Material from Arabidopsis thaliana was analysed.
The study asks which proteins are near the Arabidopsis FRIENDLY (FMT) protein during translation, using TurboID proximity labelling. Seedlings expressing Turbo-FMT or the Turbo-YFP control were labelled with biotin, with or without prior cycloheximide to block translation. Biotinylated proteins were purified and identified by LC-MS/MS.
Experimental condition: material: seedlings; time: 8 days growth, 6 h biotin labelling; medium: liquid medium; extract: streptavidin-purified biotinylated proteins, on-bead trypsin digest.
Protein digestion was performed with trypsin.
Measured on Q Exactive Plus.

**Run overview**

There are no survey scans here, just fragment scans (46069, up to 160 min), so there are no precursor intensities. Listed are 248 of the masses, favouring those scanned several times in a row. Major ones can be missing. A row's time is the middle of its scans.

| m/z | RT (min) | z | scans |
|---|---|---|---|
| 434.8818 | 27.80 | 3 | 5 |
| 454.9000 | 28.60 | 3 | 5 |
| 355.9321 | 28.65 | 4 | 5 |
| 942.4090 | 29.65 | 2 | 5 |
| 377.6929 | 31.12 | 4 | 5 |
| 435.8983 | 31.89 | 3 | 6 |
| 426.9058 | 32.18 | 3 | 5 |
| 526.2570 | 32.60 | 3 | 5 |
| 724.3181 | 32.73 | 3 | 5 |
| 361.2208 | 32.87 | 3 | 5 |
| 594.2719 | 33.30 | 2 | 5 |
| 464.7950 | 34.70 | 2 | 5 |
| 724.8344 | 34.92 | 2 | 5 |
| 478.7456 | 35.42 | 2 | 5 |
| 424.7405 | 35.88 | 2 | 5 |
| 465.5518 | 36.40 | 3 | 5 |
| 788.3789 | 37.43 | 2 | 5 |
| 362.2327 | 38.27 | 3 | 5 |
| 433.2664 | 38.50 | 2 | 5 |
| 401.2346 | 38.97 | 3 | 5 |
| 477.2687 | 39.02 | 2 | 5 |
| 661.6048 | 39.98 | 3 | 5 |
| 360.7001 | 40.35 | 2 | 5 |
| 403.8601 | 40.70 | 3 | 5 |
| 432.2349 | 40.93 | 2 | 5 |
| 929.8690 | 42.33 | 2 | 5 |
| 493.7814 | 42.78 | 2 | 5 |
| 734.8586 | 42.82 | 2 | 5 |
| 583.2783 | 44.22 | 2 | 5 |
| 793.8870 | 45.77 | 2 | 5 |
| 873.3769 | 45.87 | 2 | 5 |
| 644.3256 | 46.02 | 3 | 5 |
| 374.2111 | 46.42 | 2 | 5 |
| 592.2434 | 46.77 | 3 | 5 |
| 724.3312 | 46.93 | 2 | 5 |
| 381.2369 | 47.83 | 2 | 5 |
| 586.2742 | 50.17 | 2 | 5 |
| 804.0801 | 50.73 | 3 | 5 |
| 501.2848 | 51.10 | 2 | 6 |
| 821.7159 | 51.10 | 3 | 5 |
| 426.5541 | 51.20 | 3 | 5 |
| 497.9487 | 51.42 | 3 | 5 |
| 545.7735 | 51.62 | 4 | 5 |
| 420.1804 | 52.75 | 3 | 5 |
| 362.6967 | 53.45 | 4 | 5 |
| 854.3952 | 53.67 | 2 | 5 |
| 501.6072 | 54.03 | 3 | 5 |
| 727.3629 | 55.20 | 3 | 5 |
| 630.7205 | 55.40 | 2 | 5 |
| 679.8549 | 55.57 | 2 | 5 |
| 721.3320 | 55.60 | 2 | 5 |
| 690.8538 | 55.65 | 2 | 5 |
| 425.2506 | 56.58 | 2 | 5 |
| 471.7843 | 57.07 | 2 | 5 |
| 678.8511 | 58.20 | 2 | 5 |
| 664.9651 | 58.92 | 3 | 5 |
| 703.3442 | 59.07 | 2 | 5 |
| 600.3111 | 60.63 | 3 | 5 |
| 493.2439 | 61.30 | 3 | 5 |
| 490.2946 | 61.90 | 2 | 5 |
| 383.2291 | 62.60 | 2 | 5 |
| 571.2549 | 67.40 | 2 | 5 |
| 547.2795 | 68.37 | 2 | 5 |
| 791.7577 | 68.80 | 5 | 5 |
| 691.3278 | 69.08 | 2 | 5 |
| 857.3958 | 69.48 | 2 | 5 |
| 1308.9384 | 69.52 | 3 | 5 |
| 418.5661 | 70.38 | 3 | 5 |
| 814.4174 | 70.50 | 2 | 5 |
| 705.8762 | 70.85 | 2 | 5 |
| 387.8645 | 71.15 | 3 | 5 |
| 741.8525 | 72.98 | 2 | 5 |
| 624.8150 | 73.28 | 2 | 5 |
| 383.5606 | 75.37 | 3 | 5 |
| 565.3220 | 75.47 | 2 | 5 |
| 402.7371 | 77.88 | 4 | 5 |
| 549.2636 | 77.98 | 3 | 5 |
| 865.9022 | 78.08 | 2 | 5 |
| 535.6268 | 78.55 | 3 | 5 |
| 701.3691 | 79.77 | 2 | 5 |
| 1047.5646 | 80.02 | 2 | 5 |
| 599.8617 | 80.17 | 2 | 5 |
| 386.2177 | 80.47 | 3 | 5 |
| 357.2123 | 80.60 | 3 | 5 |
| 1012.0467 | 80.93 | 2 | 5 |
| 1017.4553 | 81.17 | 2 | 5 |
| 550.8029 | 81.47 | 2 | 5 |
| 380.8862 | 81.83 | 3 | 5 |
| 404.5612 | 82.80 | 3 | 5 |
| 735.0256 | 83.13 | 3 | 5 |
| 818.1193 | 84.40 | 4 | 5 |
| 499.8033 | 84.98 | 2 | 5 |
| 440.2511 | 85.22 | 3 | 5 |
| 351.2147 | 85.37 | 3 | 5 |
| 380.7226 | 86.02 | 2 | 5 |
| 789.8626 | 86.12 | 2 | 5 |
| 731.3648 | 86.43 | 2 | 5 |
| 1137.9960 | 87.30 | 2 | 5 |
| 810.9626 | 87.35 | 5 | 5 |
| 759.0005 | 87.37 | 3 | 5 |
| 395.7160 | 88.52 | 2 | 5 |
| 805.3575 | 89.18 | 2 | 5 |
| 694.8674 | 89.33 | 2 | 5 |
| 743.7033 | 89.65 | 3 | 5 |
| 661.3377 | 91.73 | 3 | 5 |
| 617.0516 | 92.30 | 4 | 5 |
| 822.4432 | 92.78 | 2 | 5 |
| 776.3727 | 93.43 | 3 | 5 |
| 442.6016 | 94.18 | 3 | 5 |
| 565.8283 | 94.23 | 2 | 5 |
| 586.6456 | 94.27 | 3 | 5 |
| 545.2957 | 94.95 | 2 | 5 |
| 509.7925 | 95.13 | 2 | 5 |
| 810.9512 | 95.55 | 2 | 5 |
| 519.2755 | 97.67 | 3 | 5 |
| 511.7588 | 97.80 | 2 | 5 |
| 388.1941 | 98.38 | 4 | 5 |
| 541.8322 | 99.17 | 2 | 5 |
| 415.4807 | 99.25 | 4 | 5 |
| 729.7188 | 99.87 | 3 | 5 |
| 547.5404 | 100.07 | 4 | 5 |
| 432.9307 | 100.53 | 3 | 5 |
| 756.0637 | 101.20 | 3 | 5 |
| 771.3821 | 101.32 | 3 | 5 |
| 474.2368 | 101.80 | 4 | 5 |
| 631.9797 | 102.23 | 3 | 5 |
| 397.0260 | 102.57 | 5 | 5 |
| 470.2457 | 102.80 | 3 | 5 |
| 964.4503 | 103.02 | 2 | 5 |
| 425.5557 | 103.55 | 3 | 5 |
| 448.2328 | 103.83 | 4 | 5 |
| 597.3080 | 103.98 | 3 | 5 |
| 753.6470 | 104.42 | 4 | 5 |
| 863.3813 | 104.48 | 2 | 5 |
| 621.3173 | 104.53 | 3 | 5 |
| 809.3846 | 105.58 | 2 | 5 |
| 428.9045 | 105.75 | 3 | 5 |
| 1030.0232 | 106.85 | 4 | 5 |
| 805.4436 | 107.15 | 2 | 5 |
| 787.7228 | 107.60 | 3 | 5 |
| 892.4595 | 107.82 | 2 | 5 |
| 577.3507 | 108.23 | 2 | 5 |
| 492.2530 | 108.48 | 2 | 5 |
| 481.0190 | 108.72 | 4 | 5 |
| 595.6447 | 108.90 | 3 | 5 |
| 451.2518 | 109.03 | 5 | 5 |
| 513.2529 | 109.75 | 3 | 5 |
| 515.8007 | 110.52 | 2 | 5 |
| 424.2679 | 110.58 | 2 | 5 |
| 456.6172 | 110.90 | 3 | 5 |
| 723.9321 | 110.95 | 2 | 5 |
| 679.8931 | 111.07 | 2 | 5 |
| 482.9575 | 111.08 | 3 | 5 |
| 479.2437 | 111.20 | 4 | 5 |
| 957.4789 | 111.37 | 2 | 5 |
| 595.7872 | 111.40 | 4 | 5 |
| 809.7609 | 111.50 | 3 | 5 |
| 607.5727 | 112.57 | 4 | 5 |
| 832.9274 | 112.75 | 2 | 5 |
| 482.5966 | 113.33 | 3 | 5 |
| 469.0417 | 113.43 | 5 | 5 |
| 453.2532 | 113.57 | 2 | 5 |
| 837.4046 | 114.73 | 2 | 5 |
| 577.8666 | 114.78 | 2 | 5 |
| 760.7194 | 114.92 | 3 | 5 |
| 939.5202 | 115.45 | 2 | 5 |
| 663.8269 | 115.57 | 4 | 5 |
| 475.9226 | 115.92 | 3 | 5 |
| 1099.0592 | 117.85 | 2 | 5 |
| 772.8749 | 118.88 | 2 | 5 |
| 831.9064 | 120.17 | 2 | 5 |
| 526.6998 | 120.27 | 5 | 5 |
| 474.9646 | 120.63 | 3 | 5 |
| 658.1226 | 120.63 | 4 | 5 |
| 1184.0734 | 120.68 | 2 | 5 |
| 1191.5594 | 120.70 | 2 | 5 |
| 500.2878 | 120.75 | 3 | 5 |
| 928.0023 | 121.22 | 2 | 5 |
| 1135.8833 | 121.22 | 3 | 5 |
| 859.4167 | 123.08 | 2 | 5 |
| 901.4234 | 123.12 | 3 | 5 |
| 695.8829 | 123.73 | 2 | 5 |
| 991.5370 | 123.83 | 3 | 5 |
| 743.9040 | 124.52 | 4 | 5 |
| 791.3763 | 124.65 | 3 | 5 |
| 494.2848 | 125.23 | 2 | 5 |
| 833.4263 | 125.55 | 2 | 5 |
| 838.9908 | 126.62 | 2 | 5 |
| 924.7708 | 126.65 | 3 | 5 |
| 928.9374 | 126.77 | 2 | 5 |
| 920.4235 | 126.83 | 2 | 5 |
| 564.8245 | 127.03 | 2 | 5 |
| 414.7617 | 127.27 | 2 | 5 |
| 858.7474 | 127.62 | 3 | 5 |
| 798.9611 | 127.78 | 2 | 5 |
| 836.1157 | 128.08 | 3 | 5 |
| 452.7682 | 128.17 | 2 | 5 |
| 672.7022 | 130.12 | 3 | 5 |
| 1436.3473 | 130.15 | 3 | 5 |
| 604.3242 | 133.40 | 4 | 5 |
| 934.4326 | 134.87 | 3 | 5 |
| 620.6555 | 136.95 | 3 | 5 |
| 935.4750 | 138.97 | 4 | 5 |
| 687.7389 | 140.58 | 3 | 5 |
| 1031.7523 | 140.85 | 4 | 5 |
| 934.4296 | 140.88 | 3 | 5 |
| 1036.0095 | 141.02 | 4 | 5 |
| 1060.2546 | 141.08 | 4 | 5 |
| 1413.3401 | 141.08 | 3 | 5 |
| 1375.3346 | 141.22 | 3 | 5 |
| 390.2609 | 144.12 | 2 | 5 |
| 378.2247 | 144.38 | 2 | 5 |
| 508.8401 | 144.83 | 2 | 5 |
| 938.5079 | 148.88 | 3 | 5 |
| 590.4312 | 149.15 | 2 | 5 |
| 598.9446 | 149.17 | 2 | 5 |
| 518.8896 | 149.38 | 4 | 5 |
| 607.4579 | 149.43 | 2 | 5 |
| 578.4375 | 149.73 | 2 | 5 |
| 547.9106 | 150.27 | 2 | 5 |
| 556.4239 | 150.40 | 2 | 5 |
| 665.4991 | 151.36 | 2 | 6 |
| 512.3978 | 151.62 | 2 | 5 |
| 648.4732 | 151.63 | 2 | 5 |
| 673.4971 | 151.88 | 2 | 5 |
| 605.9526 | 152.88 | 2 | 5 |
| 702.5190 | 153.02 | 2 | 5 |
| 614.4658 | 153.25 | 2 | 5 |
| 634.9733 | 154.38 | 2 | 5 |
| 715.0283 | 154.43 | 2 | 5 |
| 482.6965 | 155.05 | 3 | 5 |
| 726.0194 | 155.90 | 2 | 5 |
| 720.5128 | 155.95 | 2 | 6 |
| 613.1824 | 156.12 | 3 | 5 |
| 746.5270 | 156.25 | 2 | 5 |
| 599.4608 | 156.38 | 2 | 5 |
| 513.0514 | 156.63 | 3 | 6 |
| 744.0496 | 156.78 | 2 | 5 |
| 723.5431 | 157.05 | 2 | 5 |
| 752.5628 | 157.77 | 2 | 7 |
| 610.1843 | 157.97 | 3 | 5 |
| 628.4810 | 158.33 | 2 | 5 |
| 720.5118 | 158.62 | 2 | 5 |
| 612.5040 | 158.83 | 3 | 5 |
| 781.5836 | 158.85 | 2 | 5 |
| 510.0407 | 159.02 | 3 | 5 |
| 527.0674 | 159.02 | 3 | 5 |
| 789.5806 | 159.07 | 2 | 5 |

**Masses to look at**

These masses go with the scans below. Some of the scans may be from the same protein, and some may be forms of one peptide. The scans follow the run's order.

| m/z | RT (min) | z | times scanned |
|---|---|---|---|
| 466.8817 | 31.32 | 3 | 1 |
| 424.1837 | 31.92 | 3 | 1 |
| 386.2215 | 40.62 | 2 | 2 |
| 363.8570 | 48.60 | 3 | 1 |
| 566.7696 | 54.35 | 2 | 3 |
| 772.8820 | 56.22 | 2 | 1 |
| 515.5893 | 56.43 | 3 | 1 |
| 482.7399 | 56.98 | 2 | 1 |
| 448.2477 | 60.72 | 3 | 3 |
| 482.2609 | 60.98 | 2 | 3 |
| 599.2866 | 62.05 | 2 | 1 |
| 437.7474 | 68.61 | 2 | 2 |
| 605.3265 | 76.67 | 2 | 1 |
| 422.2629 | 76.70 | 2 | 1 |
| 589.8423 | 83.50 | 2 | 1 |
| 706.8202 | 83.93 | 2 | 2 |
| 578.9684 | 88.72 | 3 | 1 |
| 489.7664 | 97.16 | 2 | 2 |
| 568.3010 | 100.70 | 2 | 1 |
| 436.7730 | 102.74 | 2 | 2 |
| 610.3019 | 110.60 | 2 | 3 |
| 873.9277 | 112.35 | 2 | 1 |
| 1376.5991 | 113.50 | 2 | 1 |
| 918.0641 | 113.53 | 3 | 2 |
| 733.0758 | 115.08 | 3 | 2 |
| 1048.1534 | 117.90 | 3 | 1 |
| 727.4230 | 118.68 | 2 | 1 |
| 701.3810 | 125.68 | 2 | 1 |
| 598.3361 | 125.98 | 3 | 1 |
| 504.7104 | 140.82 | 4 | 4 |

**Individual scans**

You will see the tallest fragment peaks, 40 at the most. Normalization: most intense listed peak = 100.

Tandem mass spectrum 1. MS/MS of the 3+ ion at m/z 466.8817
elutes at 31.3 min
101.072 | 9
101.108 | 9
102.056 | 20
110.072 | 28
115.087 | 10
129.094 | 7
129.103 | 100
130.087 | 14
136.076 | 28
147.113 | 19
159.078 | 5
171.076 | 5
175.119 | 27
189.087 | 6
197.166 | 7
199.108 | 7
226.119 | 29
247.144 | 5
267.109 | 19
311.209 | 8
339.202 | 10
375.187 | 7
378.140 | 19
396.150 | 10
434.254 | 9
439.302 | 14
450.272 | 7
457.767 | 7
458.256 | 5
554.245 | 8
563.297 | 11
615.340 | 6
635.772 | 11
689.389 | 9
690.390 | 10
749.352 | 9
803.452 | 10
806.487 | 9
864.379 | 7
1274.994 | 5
Best match: KYNEDGEEMKR (99%)
Assigned peaks: 101.108 a1+, 102.056 immonium E, 136.076 immonium Y, 175.119 y1+, 375.187 y6++, 434.254 y3+, 554.245 y9++, 563.297 y4+, 635.772 y10++, 749.352 y6+, 864.379 y7+

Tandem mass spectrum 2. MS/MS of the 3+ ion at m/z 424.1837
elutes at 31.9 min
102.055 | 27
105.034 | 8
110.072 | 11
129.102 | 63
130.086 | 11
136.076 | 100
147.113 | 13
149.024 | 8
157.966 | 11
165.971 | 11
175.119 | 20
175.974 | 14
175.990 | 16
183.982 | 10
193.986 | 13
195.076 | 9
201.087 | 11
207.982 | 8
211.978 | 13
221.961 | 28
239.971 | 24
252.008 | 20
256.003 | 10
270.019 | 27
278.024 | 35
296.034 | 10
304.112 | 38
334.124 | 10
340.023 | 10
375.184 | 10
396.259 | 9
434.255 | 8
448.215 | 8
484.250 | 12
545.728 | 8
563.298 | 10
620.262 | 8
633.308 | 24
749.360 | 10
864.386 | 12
Against scan 1, this peptide measures about 128.09 Da lighter. Recurring here: scan 1's y1+, y3+, y4+, y6+, y6++ and y7+.
Best match: YNEDGEEMKR (99%)
Assigned peaks: 102.055 immonium E, 136.076 immonium Y, 175.119 y1+, 375.184 y6++, 434.255 y3+, 545.728 y9-NH3++, 563.298 y4+, 749.360 y6+, 864.386 y7+

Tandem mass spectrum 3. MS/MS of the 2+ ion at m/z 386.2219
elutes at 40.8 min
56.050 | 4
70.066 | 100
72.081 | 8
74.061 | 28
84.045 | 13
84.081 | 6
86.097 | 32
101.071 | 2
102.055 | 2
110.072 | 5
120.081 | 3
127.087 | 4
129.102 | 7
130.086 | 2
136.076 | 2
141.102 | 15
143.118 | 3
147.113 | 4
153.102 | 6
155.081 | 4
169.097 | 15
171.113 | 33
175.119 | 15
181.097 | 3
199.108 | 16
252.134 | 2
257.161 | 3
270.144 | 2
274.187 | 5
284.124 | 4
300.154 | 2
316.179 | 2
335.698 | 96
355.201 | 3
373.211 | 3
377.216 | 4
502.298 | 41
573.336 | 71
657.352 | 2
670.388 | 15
Best match: TPADIVR (65%) / TPADLVR (15%) / anything else (20%)
Assigned peaks, assuming the first: 70.066 immonium P, 72.081 immonium V, 74.061 a1+, 86.097 immonium L/I, 141.102 internal PA-CO, 169.097 internal PA, 171.113 a2+, 175.119 y1+, 181.097 b2-H2O+, 199.108 b2+, 252.134 b3-H2O+, 257.161 y2-NH3+, 270.144 b3+, 274.187 y2+, 284.124 internal PAD, 300.154 internal ADI, 335.698 y6++, 377.216 precursor-H2O++, 502.298 y4+, 573.336 y5+, 670.388 y6+

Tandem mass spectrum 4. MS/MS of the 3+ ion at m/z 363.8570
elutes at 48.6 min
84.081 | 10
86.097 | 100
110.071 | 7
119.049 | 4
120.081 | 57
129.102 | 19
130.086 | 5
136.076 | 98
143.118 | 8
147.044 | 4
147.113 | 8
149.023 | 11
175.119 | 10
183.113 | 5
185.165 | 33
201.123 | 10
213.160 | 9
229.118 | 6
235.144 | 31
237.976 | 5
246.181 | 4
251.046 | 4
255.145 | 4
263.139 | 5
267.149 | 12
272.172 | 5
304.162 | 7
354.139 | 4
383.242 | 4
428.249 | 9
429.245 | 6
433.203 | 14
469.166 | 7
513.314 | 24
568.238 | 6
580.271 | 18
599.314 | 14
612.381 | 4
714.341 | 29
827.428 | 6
Best match: YVLDSEHVK (99%)
Assigned peaks: 84.081 immonium K-NH3, 86.097 immonium L/I, 110.071 immonium H, 129.102 y1-H2O+, 130.086 y1-NH3+, 136.076 immonium Y, 147.113 y1+, 185.165 internal VL-CO, 201.123 internal LD-CO, 213.160 internal VL, 229.118 internal LD, 235.144 a2+, 246.181 y2+, 263.139 b2+, 354.139 internal SEH, 383.242 y3+, 469.166 internal DSEH, 599.314 y5+, 714.341 y6+, 827.428 y7+

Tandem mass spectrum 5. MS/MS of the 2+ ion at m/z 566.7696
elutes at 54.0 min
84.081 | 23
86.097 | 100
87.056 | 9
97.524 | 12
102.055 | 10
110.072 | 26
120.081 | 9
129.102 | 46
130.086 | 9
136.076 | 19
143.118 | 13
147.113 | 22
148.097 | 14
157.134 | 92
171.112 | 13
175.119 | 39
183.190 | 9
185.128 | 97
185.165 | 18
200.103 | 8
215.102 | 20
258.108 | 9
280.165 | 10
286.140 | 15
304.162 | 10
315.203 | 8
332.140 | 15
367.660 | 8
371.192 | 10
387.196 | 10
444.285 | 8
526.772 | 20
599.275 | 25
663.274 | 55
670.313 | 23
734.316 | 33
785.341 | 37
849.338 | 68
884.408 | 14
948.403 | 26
Best match: ALVDAPDM[Oxidation]ER (99%)
Assigned peaks: 86.097 immonium L/I, 102.055 immonium E, 157.134 a2+, 175.119 y1+, 185.128 b2+, 215.102 internal VD, 286.140 internal VDA, 304.162 y2+, 332.140 y5++, 367.660 y6++, 387.196 y3-CH4SO+, 599.275 y5-CH4SO+, 663.274 y5+, 670.313 y6-CH4SO+, 734.316 y6+, 785.341 y7-CH4SO+, 849.338 y7+, 884.408 y8-CH4SO+, 948.403 y8+

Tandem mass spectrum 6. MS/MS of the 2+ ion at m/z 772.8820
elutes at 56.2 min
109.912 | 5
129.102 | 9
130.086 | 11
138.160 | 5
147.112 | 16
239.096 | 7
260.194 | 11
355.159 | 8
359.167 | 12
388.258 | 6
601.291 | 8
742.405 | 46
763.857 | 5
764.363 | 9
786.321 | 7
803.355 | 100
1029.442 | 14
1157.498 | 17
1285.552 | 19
Best match: RSDEISDPEQQIK (99%)
Assigned peaks: 129.102 y1-H2O+, 130.086 y1-NH3+, 147.112 y1+, 260.194 y2+, 355.159 internal PEQ, 359.167 b3+, 388.258 y3+, 601.291 b5+, 742.405 y6+, 763.857 precursor-H2O++, 764.363 precursor-NH3++, 786.321 b7-NH3+, 803.355 b7+, 1029.442 b9+, 1157.498 b10+, 1285.552 b11+

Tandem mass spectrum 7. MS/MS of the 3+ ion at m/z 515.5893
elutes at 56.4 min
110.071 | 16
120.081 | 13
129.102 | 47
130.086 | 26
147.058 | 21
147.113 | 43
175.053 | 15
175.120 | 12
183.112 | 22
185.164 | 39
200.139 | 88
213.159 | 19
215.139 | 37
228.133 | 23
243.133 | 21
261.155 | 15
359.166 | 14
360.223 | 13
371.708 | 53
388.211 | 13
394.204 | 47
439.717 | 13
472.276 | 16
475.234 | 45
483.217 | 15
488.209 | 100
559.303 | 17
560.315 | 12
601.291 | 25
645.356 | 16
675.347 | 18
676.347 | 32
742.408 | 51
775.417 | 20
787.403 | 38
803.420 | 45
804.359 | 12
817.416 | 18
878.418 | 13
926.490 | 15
The same neutral mass as scan 6, in a different charge state and at about the same time. The peaks in common include that scan's b3+, b5+, y1+ and y6+.
Best match: RSDEISDPEQQIK (99%)
Assigned peaks: 129.102 y1-H2O+, 130.086 y1-NH3+, 147.113 y1+, 359.166 b3+, 371.708 y6++, 483.217 internal PEQQ, 488.209 b4+, 601.291 b5+, 645.356 y5+, 742.408 y6+

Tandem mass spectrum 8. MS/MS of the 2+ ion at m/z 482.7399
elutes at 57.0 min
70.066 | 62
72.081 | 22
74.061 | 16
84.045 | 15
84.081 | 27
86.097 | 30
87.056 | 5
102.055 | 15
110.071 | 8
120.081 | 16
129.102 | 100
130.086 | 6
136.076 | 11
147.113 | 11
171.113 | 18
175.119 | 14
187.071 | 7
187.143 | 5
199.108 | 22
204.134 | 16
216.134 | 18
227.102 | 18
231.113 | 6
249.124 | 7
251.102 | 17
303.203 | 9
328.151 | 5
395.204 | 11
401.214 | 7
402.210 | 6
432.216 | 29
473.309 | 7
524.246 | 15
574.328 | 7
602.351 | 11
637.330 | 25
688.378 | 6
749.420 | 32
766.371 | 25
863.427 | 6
Best match: TPEYGIER (98%)
Assigned peaks: 70.066 immonium P, 74.061 a1+, 84.045 immonium E-H2O, 86.097 immonium L/I, 102.055 immonium E, 136.076 immonium Y, 171.113 a2+, 175.119 y1+, 199.108 b2+, 328.151 b3+, 432.216 y7++, 637.330 y5+, 766.371 y6+, 863.427 y7+
Probable second peptide in the scan: SKFEGLVGK [z=2] - 147.113 y1+, 204.134 y2+, 216.134 b2+, 303.203 y3+, 473.309 y5+, 602.351 y6+, 749.420 y7+

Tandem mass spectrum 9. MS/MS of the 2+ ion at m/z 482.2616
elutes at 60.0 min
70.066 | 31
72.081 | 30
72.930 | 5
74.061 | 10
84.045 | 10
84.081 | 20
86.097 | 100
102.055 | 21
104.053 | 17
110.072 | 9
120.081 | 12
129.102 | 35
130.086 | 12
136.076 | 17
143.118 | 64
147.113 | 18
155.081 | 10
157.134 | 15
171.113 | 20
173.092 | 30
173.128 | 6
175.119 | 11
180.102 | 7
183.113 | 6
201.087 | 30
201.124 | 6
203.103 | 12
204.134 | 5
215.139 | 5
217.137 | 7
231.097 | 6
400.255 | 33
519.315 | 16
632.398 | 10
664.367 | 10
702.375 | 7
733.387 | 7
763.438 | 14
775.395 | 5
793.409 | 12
Best match: AEMISTIAK (99%)
Assigned peaks: 74.061 immonium T, 84.045 immonium E-H2O, 84.081 immonium K-NH3, 86.097 immonium L/I, 102.055 immonium E, 104.053 immonium M, 129.102 y1-H2O+, 130.086 y1-NH3+, 147.113 y1+, 173.092 a2+, 201.087 b2+, 201.124 y2-NH3+, 519.315 y5+, 632.398 y6+, 763.438 y7+

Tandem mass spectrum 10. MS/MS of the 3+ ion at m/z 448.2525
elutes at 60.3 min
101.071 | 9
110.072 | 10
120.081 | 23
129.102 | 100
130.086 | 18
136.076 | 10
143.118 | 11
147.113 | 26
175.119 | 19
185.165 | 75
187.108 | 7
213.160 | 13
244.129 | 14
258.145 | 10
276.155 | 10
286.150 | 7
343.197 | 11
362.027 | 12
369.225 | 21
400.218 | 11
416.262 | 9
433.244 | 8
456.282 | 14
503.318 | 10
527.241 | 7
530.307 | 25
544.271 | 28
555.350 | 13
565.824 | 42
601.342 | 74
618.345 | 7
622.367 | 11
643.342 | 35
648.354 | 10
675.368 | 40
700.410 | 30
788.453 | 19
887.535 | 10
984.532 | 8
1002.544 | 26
Best match: KDATQVVANLQR (99%)
Assigned peaks: 101.071 immonium Q, 175.119 y1+, 244.129 b2+, 286.150 y2-NH3+, 400.218 internal ATQV, 416.262 y3+, 527.241 b5-NH3+, 530.307 y4+, 544.271 b5+, 601.342 y5+, 643.342 b6+, 700.410 y6+
Probable second peptide in the scan: VIKDVLGDKVEK [z=3] - 147.113 y1+, 213.160 b2+, 276.155 y2+, 456.282 b4+, 503.318 y4+, 555.350 b5+, 618.345 y5+, 675.368 y6+, 788.453 y7+, 1002.544 y9+

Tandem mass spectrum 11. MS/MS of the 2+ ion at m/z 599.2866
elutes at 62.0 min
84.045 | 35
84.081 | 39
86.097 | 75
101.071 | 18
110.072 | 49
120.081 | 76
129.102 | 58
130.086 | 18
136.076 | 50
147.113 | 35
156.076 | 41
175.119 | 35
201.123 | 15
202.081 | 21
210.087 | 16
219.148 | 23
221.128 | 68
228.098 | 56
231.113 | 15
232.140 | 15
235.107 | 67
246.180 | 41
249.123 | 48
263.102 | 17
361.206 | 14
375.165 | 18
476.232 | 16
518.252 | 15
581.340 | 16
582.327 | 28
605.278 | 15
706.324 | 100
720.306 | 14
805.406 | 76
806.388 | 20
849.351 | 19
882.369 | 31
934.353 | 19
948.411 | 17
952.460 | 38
Best match: GSTFVTEDDVK (99%)
Assigned peaks: 84.045 immonium E-H2O, 84.081 immonium K-NH3, 120.081 immonium F, 129.102 y1-H2O+, 130.086 y1-NH3+, 147.113 y1+, 228.098 b3-H2O+, 246.180 y2+, 361.206 y3+, 375.165 b4-H2O+, 476.232 y4+, 518.252 y9-H2O++, 605.278 y5+, 706.324 y6+, 952.460 y8+

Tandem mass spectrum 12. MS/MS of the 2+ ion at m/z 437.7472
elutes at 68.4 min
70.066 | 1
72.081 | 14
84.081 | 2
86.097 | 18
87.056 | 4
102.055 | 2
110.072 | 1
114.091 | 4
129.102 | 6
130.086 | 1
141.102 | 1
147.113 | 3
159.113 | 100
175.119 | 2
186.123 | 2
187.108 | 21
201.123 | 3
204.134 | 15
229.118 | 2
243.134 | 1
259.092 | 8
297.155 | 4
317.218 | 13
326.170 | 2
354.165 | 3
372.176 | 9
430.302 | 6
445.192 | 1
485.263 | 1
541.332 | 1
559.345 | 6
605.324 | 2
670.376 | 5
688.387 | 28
Best match: SVEVALEK (90%)
Assigned peaks: 72.081 immonium V, 84.081 immonium K-NH3, 86.097 immonium L/I, 102.055 immonium E, 129.102 y1-H2O+, 130.086 y1-NH3+, 147.113 y1+, 159.113 a2+, 187.108 b2+, 201.123 internal VE-CO, 229.118 internal VE, 243.134 internal LE, 541.332 y5-H2O+, 559.345 y5+, 670.376 y6-H2O+, 688.387 y6+

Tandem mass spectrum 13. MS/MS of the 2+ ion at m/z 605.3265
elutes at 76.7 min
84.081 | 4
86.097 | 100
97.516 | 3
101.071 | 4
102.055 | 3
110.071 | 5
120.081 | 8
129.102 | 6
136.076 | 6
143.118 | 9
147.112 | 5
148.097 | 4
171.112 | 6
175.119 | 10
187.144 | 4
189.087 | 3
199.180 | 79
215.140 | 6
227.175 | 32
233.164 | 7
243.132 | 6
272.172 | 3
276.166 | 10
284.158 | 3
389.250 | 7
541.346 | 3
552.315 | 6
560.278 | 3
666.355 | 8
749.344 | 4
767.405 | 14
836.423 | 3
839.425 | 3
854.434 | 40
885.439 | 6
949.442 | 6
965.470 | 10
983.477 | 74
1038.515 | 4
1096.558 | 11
Best match: LLESTNYITR (99%)
Assigned peaks: 86.097 immonium L/I, 102.055 immonium E, 136.076 immonium Y, 175.119 y1+, 187.144 internal IT-CO, 189.087 internal ST, 199.180 a2+, 215.140 internal IT, 227.175 b2+, 243.132 internal LE, 276.166 y2+, 389.250 y3+, 552.315 y4+, 666.355 y5+, 767.405 y6+, 836.423 y7-H2O+, 854.434 y7+, 965.470 y8-H2O+, 983.477 y8+, 1096.558 y9+

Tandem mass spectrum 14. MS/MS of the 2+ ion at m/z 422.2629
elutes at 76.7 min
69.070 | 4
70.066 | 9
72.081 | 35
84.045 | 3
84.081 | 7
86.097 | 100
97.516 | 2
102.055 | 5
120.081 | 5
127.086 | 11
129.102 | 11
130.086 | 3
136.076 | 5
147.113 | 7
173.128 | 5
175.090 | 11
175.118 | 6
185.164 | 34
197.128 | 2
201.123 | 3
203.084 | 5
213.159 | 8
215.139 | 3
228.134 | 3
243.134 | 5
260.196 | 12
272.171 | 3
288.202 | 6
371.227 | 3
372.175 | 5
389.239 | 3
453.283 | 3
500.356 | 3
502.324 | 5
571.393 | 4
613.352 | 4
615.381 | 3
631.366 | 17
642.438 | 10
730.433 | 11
Best match: LVEELIK (25%) / LVEEILK (25%) / LVEELLK (25%) / IVEEILK (25%)
Assigned peaks, assuming the first: 72.081 immonium V, 84.045 immonium E-H2O, 84.081 immonium K-NH3, 86.097 immonium L/I, 102.055 immonium E, 129.102 y1-H2O+, 130.086 y1-NH3+, 147.113 y1+, 185.164 a2+, 213.159 b2+, 215.139 internal EL-CO, 243.134 internal EL, 260.196 y2+, 372.175 internal EEL, 502.324 y4+, 613.352 y5-H2O+, 631.366 y5+, 730.433 y6+

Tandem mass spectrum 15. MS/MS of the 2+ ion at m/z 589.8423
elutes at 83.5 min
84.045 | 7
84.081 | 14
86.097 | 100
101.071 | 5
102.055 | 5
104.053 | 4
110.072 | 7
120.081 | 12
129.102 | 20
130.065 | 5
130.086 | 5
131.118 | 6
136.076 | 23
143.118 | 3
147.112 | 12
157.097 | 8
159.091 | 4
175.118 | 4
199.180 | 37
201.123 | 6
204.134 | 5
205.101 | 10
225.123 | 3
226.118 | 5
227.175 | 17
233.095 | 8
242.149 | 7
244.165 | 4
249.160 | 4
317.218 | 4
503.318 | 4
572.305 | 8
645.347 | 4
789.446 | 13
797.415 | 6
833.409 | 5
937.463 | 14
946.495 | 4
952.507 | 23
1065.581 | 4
Best match: ILYGTQSVLGK (99%)
Assigned peaks: 84.045 immonium Q-NH3, 84.081 immonium K-NH3, 86.097 immonium L/I, 101.071 immonium Q, 129.102 y1-H2O+, 130.086 y1-NH3+, 136.076 immonium Y, 147.112 y1+, 199.180 a2+, 204.134 y2+, 227.175 b2+, 317.218 y3+, 503.318 y5+, 789.446 y8+, 952.507 y9+

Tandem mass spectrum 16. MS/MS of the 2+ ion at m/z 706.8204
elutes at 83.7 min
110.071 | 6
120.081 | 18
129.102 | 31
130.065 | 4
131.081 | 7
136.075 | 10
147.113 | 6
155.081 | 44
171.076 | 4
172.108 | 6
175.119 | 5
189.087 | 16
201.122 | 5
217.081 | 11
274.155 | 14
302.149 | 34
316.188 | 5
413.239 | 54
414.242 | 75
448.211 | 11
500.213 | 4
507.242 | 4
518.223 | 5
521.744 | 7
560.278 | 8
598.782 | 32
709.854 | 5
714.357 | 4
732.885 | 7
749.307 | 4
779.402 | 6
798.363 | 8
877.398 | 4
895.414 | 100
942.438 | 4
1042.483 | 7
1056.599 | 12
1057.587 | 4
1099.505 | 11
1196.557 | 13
Best match: SEPGFPGSFSASDK (99%)
Assigned peaks: 120.081 immonium F, 129.102 y1-H2O+, 147.113 y1+, 155.081 internal PG, 189.087 a2+, 217.081 b2+, 302.149 internal PGF, 448.211 y9++, 500.213 b5-H2O+, 507.242 y5+, 518.223 b5+, 521.744 y10++, 598.782 y12++, 798.363 y8+, 877.398 y9-H2O+, 895.414 y9+, 1042.483 y10+, 1099.505 y11+, 1196.557 y12+

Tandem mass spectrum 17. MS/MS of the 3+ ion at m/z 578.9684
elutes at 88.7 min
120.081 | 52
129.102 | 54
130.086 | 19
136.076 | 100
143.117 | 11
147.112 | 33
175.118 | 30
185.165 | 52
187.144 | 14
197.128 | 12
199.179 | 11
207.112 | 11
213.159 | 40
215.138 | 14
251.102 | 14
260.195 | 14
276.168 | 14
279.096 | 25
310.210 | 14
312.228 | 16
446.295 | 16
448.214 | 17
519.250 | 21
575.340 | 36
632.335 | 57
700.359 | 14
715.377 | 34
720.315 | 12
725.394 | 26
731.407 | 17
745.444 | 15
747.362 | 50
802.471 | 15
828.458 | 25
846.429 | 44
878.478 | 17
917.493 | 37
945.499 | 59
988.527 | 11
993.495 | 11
Best match: FKEVDQAN[Deamidated]GGIESVIK (90%)
Assigned peaks: 120.081 immonium F, 129.102 y1-H2O+, 130.086 y1-NH3+, 147.112 y1+, 215.138 y4-NH3++, 260.195 y2+, 276.168 b2+, 446.295 y4+, 575.340 y5+, 745.444 y7+, 747.362 b6+, 802.471 y8+, 917.493 y9+, 988.527 y10+

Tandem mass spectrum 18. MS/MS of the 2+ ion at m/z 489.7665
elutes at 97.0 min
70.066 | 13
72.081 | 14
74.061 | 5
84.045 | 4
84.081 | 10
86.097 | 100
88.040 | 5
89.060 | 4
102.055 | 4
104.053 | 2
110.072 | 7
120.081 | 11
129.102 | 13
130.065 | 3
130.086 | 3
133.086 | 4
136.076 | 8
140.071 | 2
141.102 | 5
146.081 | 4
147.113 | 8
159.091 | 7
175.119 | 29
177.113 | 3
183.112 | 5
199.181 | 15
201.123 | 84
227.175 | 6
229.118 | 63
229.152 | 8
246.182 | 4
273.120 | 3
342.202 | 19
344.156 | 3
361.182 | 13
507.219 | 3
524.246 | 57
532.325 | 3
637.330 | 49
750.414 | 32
Best match: DLLLYADR (98%)
Assigned peaks: 86.097 immonium L/I, 88.040 a1+, 136.076 immonium Y, 175.119 y1+, 199.181 internal LL-CO, 201.123 a2+, 227.175 internal LL, 229.118 b2+, 273.120 y2-NH3+, 342.202 b3+, 344.156 y3-NH3+, 361.182 y3+, 507.219 y4-NH3+, 524.246 y4+, 637.330 y5+, 750.414 y6+

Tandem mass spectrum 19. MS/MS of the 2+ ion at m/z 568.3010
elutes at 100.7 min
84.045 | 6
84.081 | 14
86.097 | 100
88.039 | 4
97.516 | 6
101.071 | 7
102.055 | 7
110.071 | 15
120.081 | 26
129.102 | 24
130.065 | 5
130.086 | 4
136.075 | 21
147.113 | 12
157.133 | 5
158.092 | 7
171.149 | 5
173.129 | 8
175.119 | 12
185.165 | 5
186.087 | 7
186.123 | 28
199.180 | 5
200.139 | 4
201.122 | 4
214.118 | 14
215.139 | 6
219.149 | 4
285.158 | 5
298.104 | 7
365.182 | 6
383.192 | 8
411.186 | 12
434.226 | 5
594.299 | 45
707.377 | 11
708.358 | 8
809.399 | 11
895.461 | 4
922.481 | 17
Best match: NVLTMSFAPR (90%)
Assigned peaks: 86.097 immonium L/I, 120.081 immonium F, 158.092 y1-NH3+, 175.119 y1+, 186.123 a2+, 214.118 b2+, 215.139 internal LT, 809.399 y7+, 922.481 y8+

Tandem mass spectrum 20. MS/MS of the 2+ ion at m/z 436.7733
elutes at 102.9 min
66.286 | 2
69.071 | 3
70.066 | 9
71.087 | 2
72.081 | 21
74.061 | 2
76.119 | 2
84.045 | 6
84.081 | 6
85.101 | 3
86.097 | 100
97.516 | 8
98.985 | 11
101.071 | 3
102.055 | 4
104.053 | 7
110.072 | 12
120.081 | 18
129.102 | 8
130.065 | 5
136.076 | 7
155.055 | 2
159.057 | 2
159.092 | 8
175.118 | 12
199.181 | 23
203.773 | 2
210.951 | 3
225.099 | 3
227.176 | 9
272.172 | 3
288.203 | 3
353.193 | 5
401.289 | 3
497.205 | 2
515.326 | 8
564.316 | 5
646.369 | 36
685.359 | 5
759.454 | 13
Best match: ILMNLLR (99%)
Assigned peaks: 86.097 immonium L/I, 104.053 immonium M, 175.118 y1+, 199.181 a2+, 227.176 b2+, 288.203 y2+, 401.289 y3+, 515.326 y4+, 646.369 y5+, 759.454 y6+

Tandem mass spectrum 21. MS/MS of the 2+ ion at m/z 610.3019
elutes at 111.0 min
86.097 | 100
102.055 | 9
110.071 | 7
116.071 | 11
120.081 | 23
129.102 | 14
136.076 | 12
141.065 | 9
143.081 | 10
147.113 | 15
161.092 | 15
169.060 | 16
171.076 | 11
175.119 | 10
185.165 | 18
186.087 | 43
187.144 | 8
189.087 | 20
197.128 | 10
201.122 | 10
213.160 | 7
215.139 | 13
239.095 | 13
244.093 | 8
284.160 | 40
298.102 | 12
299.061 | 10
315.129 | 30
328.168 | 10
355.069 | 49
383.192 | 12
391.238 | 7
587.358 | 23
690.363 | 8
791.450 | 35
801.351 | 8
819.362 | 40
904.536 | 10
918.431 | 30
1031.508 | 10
Best match: no peptide assigned

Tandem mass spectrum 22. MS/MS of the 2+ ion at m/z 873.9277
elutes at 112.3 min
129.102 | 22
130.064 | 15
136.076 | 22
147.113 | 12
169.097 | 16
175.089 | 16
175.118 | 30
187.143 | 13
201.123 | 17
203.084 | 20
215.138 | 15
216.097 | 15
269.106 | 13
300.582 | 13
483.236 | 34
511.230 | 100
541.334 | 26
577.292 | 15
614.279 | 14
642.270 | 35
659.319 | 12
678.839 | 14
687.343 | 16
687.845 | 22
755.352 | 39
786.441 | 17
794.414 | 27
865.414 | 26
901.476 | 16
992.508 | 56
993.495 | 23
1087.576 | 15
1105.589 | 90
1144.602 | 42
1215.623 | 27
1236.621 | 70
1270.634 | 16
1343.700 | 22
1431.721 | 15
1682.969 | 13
Best match: [Gln->pyro-Glu]-QYVHMLNSTLTATER (90%)
Assigned peaks: 136.076 immonium Y, 175.118 y1+, 187.143 internal TL-CO, 215.138 internal TL, 269.106 internal HM, 483.236 a4+, 511.230 b4+, 577.292 y5+, 642.270 b5+, 687.343 y12++, 687.845 y12++ isotope, 755.352 b6+, 865.414 precursor-NH3++, 1087.576 y10-H2O+, 1105.589 y10+, 1236.621 y11+

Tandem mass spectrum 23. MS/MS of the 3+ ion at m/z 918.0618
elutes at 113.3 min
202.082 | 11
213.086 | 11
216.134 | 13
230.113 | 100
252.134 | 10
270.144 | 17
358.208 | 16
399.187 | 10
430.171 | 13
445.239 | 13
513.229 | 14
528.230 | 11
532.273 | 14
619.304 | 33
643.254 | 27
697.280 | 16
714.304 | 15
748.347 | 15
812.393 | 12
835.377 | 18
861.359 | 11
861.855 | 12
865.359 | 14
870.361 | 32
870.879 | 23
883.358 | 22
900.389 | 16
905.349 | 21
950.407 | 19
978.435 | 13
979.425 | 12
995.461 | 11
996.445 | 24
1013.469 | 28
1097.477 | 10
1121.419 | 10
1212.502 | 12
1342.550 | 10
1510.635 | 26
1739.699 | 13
Best match: SNPATNEWIPATEEDFDSESSSKPN (90%)
Assigned peaks: 202.082 b2+, 213.086 y2-NH3+, 216.134 internal SK, 230.113 y2+, 252.134 internal PAT-H2O, 270.144 internal PAT, 358.208 y3+, 399.187 internal PATE, 430.171 internal NEW, 445.239 y4+, 513.229 internal PATNE, 528.230 internal PATEE, 532.273 y5+, 619.304 y6+, 643.254 internal PATEED, 697.280 b7-NH3+, 714.304 b7+, 748.347 y7+, 835.377 y8+, 861.359 y16-H2O++, 861.855 y16-NH3++, 870.361 y16++, 883.358 b8-NH3+, 900.389 b8+, 950.407 y9+, 995.461 b9-H2O+, 996.445 b9-NH3+, 1013.469 b9+, 1097.477 y10+, 1212.502 y11+

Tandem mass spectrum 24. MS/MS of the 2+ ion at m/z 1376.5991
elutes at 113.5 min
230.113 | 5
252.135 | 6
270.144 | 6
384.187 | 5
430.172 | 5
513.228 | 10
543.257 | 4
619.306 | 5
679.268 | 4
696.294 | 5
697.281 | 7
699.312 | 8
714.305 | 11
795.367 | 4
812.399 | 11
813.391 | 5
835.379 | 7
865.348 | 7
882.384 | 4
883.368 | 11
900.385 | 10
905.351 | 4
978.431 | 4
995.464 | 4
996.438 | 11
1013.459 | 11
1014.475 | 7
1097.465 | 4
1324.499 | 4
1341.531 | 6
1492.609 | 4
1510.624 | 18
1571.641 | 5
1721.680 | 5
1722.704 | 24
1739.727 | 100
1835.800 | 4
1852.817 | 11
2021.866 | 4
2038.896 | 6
Same neutral mass as scan 23, at another charge and at about the same time. Recurring here: that scan's b7+, b8+, b9+, y2+, y6+, y8+ and y10+.
Best match: SNPATNEWIPATEEDFDSESSSKPN (90%)
Assigned peaks: 230.113 y2+, 252.135 internal PAT-H2O, 270.144 internal PAT, 384.187 internal NPAT, 430.172 internal NEW, 513.228 internal PATNE, 543.257 internal NEWI, 619.306 y6+, 696.294 b7-H2O+, 697.281 b7-NH3+, 699.312 internal PATNEW, 714.305 b7+, 835.379 y8+, 882.384 b8-H2O+, 883.368 b8-NH3+, 900.385 b8+, 995.464 b9-H2O+, 996.438 b9-NH3+, 1013.459 b9+, 1097.465 y10+, 1324.499 y12-NH3+, 1341.531 y12+, 1571.641 y14+, 1722.704 y16-NH3+, 1739.727 y16+, 1835.800 y17-NH3+, 1852.817 y17+, 2021.866 y18-NH3+, 2038.896 y18+

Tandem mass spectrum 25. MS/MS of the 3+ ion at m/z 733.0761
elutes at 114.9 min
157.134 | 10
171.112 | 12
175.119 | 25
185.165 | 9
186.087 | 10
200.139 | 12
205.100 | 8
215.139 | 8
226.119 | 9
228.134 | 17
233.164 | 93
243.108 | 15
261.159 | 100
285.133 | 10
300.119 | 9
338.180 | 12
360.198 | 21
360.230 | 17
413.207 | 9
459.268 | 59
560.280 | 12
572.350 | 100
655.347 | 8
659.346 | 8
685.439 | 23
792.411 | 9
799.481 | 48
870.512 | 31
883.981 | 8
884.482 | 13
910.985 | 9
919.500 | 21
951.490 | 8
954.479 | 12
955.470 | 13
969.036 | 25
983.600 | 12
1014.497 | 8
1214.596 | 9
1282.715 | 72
Best match: LFVANQNKPSDIANILVANR (99%)
Assigned peaks: 171.112 internal VA, 175.119 y1+, 186.087 internal AN, 200.139 internal NI-CO, 228.134 internal NI, 233.164 a2+, 243.108 internal NQ, 261.159 b2+, 300.119 internal PSD, 360.198 y3+, 360.230 b3+, 459.268 y4+, 572.350 y5+, 655.347 b6-H2O+, 685.439 y6+, 799.481 y7+, 870.512 y8+, 883.981 y16++, 884.482 y16++ isotope, 910.985 b17-NH3++, 919.500 b17++, 969.036 y18++, 983.600 y9+, 1214.596 b11+, 1282.715 y12+

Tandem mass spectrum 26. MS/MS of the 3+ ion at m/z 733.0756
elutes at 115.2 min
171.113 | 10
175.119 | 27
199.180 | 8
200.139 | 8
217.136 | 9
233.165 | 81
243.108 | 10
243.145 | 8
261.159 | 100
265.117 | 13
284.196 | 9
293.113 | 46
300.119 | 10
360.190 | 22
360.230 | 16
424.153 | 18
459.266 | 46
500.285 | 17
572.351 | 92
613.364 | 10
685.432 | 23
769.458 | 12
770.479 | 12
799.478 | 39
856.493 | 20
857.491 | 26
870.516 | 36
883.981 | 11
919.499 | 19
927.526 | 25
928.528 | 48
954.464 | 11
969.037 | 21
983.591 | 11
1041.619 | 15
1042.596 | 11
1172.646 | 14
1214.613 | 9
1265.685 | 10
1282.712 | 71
The same precursor as scan 25 and at about the same time. The peaks in common include scan 25's y5+, y6+, y7+, y8+, y9+, y12+, y16++ and y18++.
Best match: LFVANQNKPSDIANILVANR (99%)
Assigned peaks: 171.113 internal VA, 175.119 y1+, 233.165 a2+, 243.108 internal NQ, 243.145 b2-H2O+, 261.159 b2+, 284.196 internal LVA, 300.119 internal PSD, 360.230 b3+, 459.266 y4+, 572.351 y5+, 685.432 y6+, 799.478 y7+, 870.516 y8+, 883.981 y16++, 919.499 b17++, 969.037 y18++, 983.591 y9+, 1214.613 b11+, 1265.685 y12-NH3+, 1282.712 y12+
Probable second peptide in the scan: YEMIASGVLPIDR [z=2] - 293.113 b2+, 424.153 b3+, 500.285 y4+, 613.364 y5+, 769.458 y7+, 856.493 y8+, 927.526 y9+

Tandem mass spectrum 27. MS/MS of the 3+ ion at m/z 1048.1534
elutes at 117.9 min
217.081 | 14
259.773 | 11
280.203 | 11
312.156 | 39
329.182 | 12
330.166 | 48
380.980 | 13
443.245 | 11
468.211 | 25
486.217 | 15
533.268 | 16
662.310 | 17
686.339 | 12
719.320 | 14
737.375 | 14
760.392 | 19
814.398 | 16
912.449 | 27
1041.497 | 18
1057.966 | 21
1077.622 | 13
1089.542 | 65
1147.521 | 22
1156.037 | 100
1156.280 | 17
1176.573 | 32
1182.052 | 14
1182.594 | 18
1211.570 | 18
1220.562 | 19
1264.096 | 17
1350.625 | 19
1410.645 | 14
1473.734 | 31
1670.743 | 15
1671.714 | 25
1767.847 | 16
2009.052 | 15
Best match: ISELSSSQPVSEMGDQAQNLEHLEAATDR (90%)
Assigned peaks: 217.081 internal SE, 312.156 b3-H2O+, 330.166 b3+, 443.245 b4+, 533.268 y5+, 662.310 y6+, 686.339 b7-H2O+, 814.398 b8-H2O+, 912.449 y8+, 1041.497 y9+, 1057.966 y19++, 1147.521 y21-NH3++, 1156.037 y21++, 1211.570 y22-NH3++, 1350.625 y25++, 1767.847 y16+

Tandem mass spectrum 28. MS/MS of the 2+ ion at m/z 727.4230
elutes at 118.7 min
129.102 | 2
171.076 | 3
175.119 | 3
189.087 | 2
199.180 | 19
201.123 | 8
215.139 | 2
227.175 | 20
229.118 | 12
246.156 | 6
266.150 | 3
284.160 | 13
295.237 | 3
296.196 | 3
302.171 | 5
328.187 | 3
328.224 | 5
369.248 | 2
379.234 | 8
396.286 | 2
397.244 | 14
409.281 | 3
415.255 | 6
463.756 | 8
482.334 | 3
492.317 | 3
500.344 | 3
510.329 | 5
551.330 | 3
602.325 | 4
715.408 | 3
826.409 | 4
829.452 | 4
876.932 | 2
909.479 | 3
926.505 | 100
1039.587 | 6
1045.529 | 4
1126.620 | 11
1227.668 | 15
Best match: LLTSLPNLNLEAR (99%)
Assigned peaks: 171.076 internal TS-H2O, 175.119 y1+, 189.087 internal TS, 199.180 a2+, 201.123 internal SL, 215.139 internal LT, 227.175 b2+, 246.156 y2+, 284.160 internal LTS-H2O, 302.171 internal LTS, 328.224 b3+, 397.244 b4-H2O+, 415.255 b4+, 463.756 y8++, 510.329 b5-H2O+, 602.325 y5+, 715.408 y6+, 829.452 y7+, 909.479 y8-NH3+, 926.505 y8+, 1039.587 y9+, 1126.620 y10+, 1227.668 y11+

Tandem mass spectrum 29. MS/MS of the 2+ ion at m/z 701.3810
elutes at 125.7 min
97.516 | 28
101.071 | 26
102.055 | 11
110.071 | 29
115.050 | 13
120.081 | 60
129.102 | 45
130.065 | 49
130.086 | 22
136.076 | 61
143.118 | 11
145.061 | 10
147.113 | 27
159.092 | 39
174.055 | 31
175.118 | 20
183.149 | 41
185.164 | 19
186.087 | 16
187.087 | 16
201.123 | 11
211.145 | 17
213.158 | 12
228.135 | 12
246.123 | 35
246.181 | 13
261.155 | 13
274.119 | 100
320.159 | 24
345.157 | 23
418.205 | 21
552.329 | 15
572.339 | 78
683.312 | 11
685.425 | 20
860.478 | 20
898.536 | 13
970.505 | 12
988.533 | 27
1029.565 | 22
Best match: SWVMNVIPTINK (99%)
Assigned peaks: 129.102 y1-H2O+, 130.086 y1-NH3+, 147.113 y1+, 159.092 immonium W, 246.123 a2+, 261.155 y2+, 274.119 b2+, 345.157 internal VMN, 572.339 y5+, 685.425 y6+, 898.536 y8+

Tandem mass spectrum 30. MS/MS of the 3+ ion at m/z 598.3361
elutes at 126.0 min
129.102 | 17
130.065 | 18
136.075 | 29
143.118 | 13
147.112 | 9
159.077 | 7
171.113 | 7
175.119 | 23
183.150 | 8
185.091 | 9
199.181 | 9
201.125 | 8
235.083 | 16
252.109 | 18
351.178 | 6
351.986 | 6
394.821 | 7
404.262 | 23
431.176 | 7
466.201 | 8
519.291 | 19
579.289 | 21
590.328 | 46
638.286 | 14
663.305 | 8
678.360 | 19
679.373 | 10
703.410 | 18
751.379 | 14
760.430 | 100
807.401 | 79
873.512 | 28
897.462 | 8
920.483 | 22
Best match: NHVDLVELLGIADTKR (99%)
Assigned peaks: 143.118 internal LG-CO, 171.113 internal LG, 175.119 y1+, 235.083 b2-NH3+, 252.109 b2+, 351.178 b3+, 404.262 y3+, 466.201 b4+, 519.291 y4+, 579.289 b5+, 590.328 y5+, 678.360 b6+, 703.410 y6+, 760.430 y7+, 807.401 b7+, 873.512 y8+, 920.483 b8+

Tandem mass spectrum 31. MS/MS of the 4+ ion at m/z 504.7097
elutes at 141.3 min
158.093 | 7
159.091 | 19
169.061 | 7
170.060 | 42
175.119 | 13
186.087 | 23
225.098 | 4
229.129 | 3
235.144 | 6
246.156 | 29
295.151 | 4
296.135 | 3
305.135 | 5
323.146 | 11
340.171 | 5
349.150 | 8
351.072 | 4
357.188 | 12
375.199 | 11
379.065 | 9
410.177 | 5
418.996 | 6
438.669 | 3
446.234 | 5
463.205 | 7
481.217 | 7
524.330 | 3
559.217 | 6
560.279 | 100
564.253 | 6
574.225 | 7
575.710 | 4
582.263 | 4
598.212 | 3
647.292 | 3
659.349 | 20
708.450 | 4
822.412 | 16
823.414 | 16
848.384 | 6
Best match: unassigned

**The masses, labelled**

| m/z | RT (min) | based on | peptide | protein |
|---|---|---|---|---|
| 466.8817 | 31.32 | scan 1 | KYNEDGEEMKR | CYP83A1 |
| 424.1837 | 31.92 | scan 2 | YNEDGEEMKR | CYP83A1 |
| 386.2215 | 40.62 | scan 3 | TPADIVR (uncertain) | At4g17270 (or a close relative), if the peptide is right |
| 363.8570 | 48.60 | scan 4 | YVLDSEHVK | At4g17270 |
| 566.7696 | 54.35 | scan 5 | ALVDAPDM[Oxidation]ER | RPL14B (or a close relative) |
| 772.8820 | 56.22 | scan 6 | RSDEISDPEQQIK | hypothetical protein (A0A7G2F438) |
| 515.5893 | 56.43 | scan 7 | RSDEISDPEQQIK | hypothetical protein (A0A7G2F438) |
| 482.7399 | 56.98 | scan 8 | TPEYGIER | MICOS complex subunit MIC60 (A0A5S9Y054) |
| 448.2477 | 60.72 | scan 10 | KDATQVVANLQR | At4g17270 (or a close relative) |
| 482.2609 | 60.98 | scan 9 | AEMISTIAK | MICOS complex subunit MIC60 (A0A5S9Y054) |
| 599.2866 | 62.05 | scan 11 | GSTFVTEDDVK | CYP83A1 |
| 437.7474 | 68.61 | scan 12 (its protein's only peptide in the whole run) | SVEVALEK | MDN1 (rests on one peptide) |
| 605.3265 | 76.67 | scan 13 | LLESTNYITR | At4g17270 |
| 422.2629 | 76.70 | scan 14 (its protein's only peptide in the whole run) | LVEELIK (I or L uncertain) | FBX15 (rests on one peptide) |
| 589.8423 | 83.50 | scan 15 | ILYGTQSVLGK | CYP83A1 |
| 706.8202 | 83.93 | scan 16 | SEPGFPGSFSASDK | hypothetical protein (A0A7G2F438) |
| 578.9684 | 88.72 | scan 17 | FKEVDQAN[Deamidated]GGIESVIK | MICOS complex subunit MIC60 (A0A5S9Y054) |
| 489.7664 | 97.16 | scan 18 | DLLLYADR | At4g17270 |
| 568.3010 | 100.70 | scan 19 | NVLTMSFAPR | At4g18030 |
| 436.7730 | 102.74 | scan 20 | ILMNLLR | At4g17270 (or a close relative) |
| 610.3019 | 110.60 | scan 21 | unassigned | - |
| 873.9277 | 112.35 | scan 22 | [Gln->pyro-Glu]-QYVHMLNSTLTATER | At5g27470 |
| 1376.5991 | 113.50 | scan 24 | SNPATNEWIPATEEDFDSESSSKPN | hypothetical protein (A0A7G2F438) |
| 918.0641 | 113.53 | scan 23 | SNPATNEWIPATEEDFDSESSSKPN | hypothetical protein (A0A7G2F438) |
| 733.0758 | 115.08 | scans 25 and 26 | LFVANQNKPSDIANILVANR | At4g17270 |
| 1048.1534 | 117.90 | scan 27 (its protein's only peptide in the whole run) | ISELSSSQPVSEMGDQAQNLEHLEAATDR | TNO1 (rests on one peptide) |
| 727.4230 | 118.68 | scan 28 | LLTSLPNLNLEAR | At4g17270 |
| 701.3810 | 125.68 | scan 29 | SWVMNVIPTINK | At4g18030 |
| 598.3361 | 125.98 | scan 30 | NHVDLVELLGIADTKR | At5g27470 |
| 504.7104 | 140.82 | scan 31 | unassigned | - |

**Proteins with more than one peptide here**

- Scans 1, 2, 11 and 15: 4 peptides of Cytochrome P450 83A1 (CYP83A1, P48421). These scans cover residues 190-200, 204-214 and 338-348 of its 502 residues.
- Scans 4, 10, 13, 18, 20, 25, 26 and 28: 7 peptides of Putative MO25-like protein At4g17270 (At4g17270, Q9M0M4). These scans cover residues 21-28, 87-111, 163-171, 222-231, 263-269 and 285-304 of its 343 residues. 2 of the peptides could also come from a close relative. Scan 3 may belong here too.
- Scans 6, 7, 16, 23 and 24: 3 peptides of hypothetical protein (At4g37300, A0A7G2F438). These scans cover residues 8-20, 43-56 and 144-168 of its 173 residues.
- Scans 8, 9 and 17: 3 peptides of MICOS complex subunit MIC60 (C24_LOCUS20728, A0A5S9Y054). These scans cover residues 263-270, 431-439 and 575-590 of its 651 residues.
- Scans 19 and 29: 2 peptides of Probable methyltransferase PMT14 (At4g18030, Q94EJ6). These scans cover residues 228-237 and 482-493 of its 621 residues.
- Scans 22 and 30: 2 peptides of Serine--tRNA ligase, cytoplasmic (At5g27470, Q39230). These scans cover residues 145-160 and 388-402 of its 451 residues.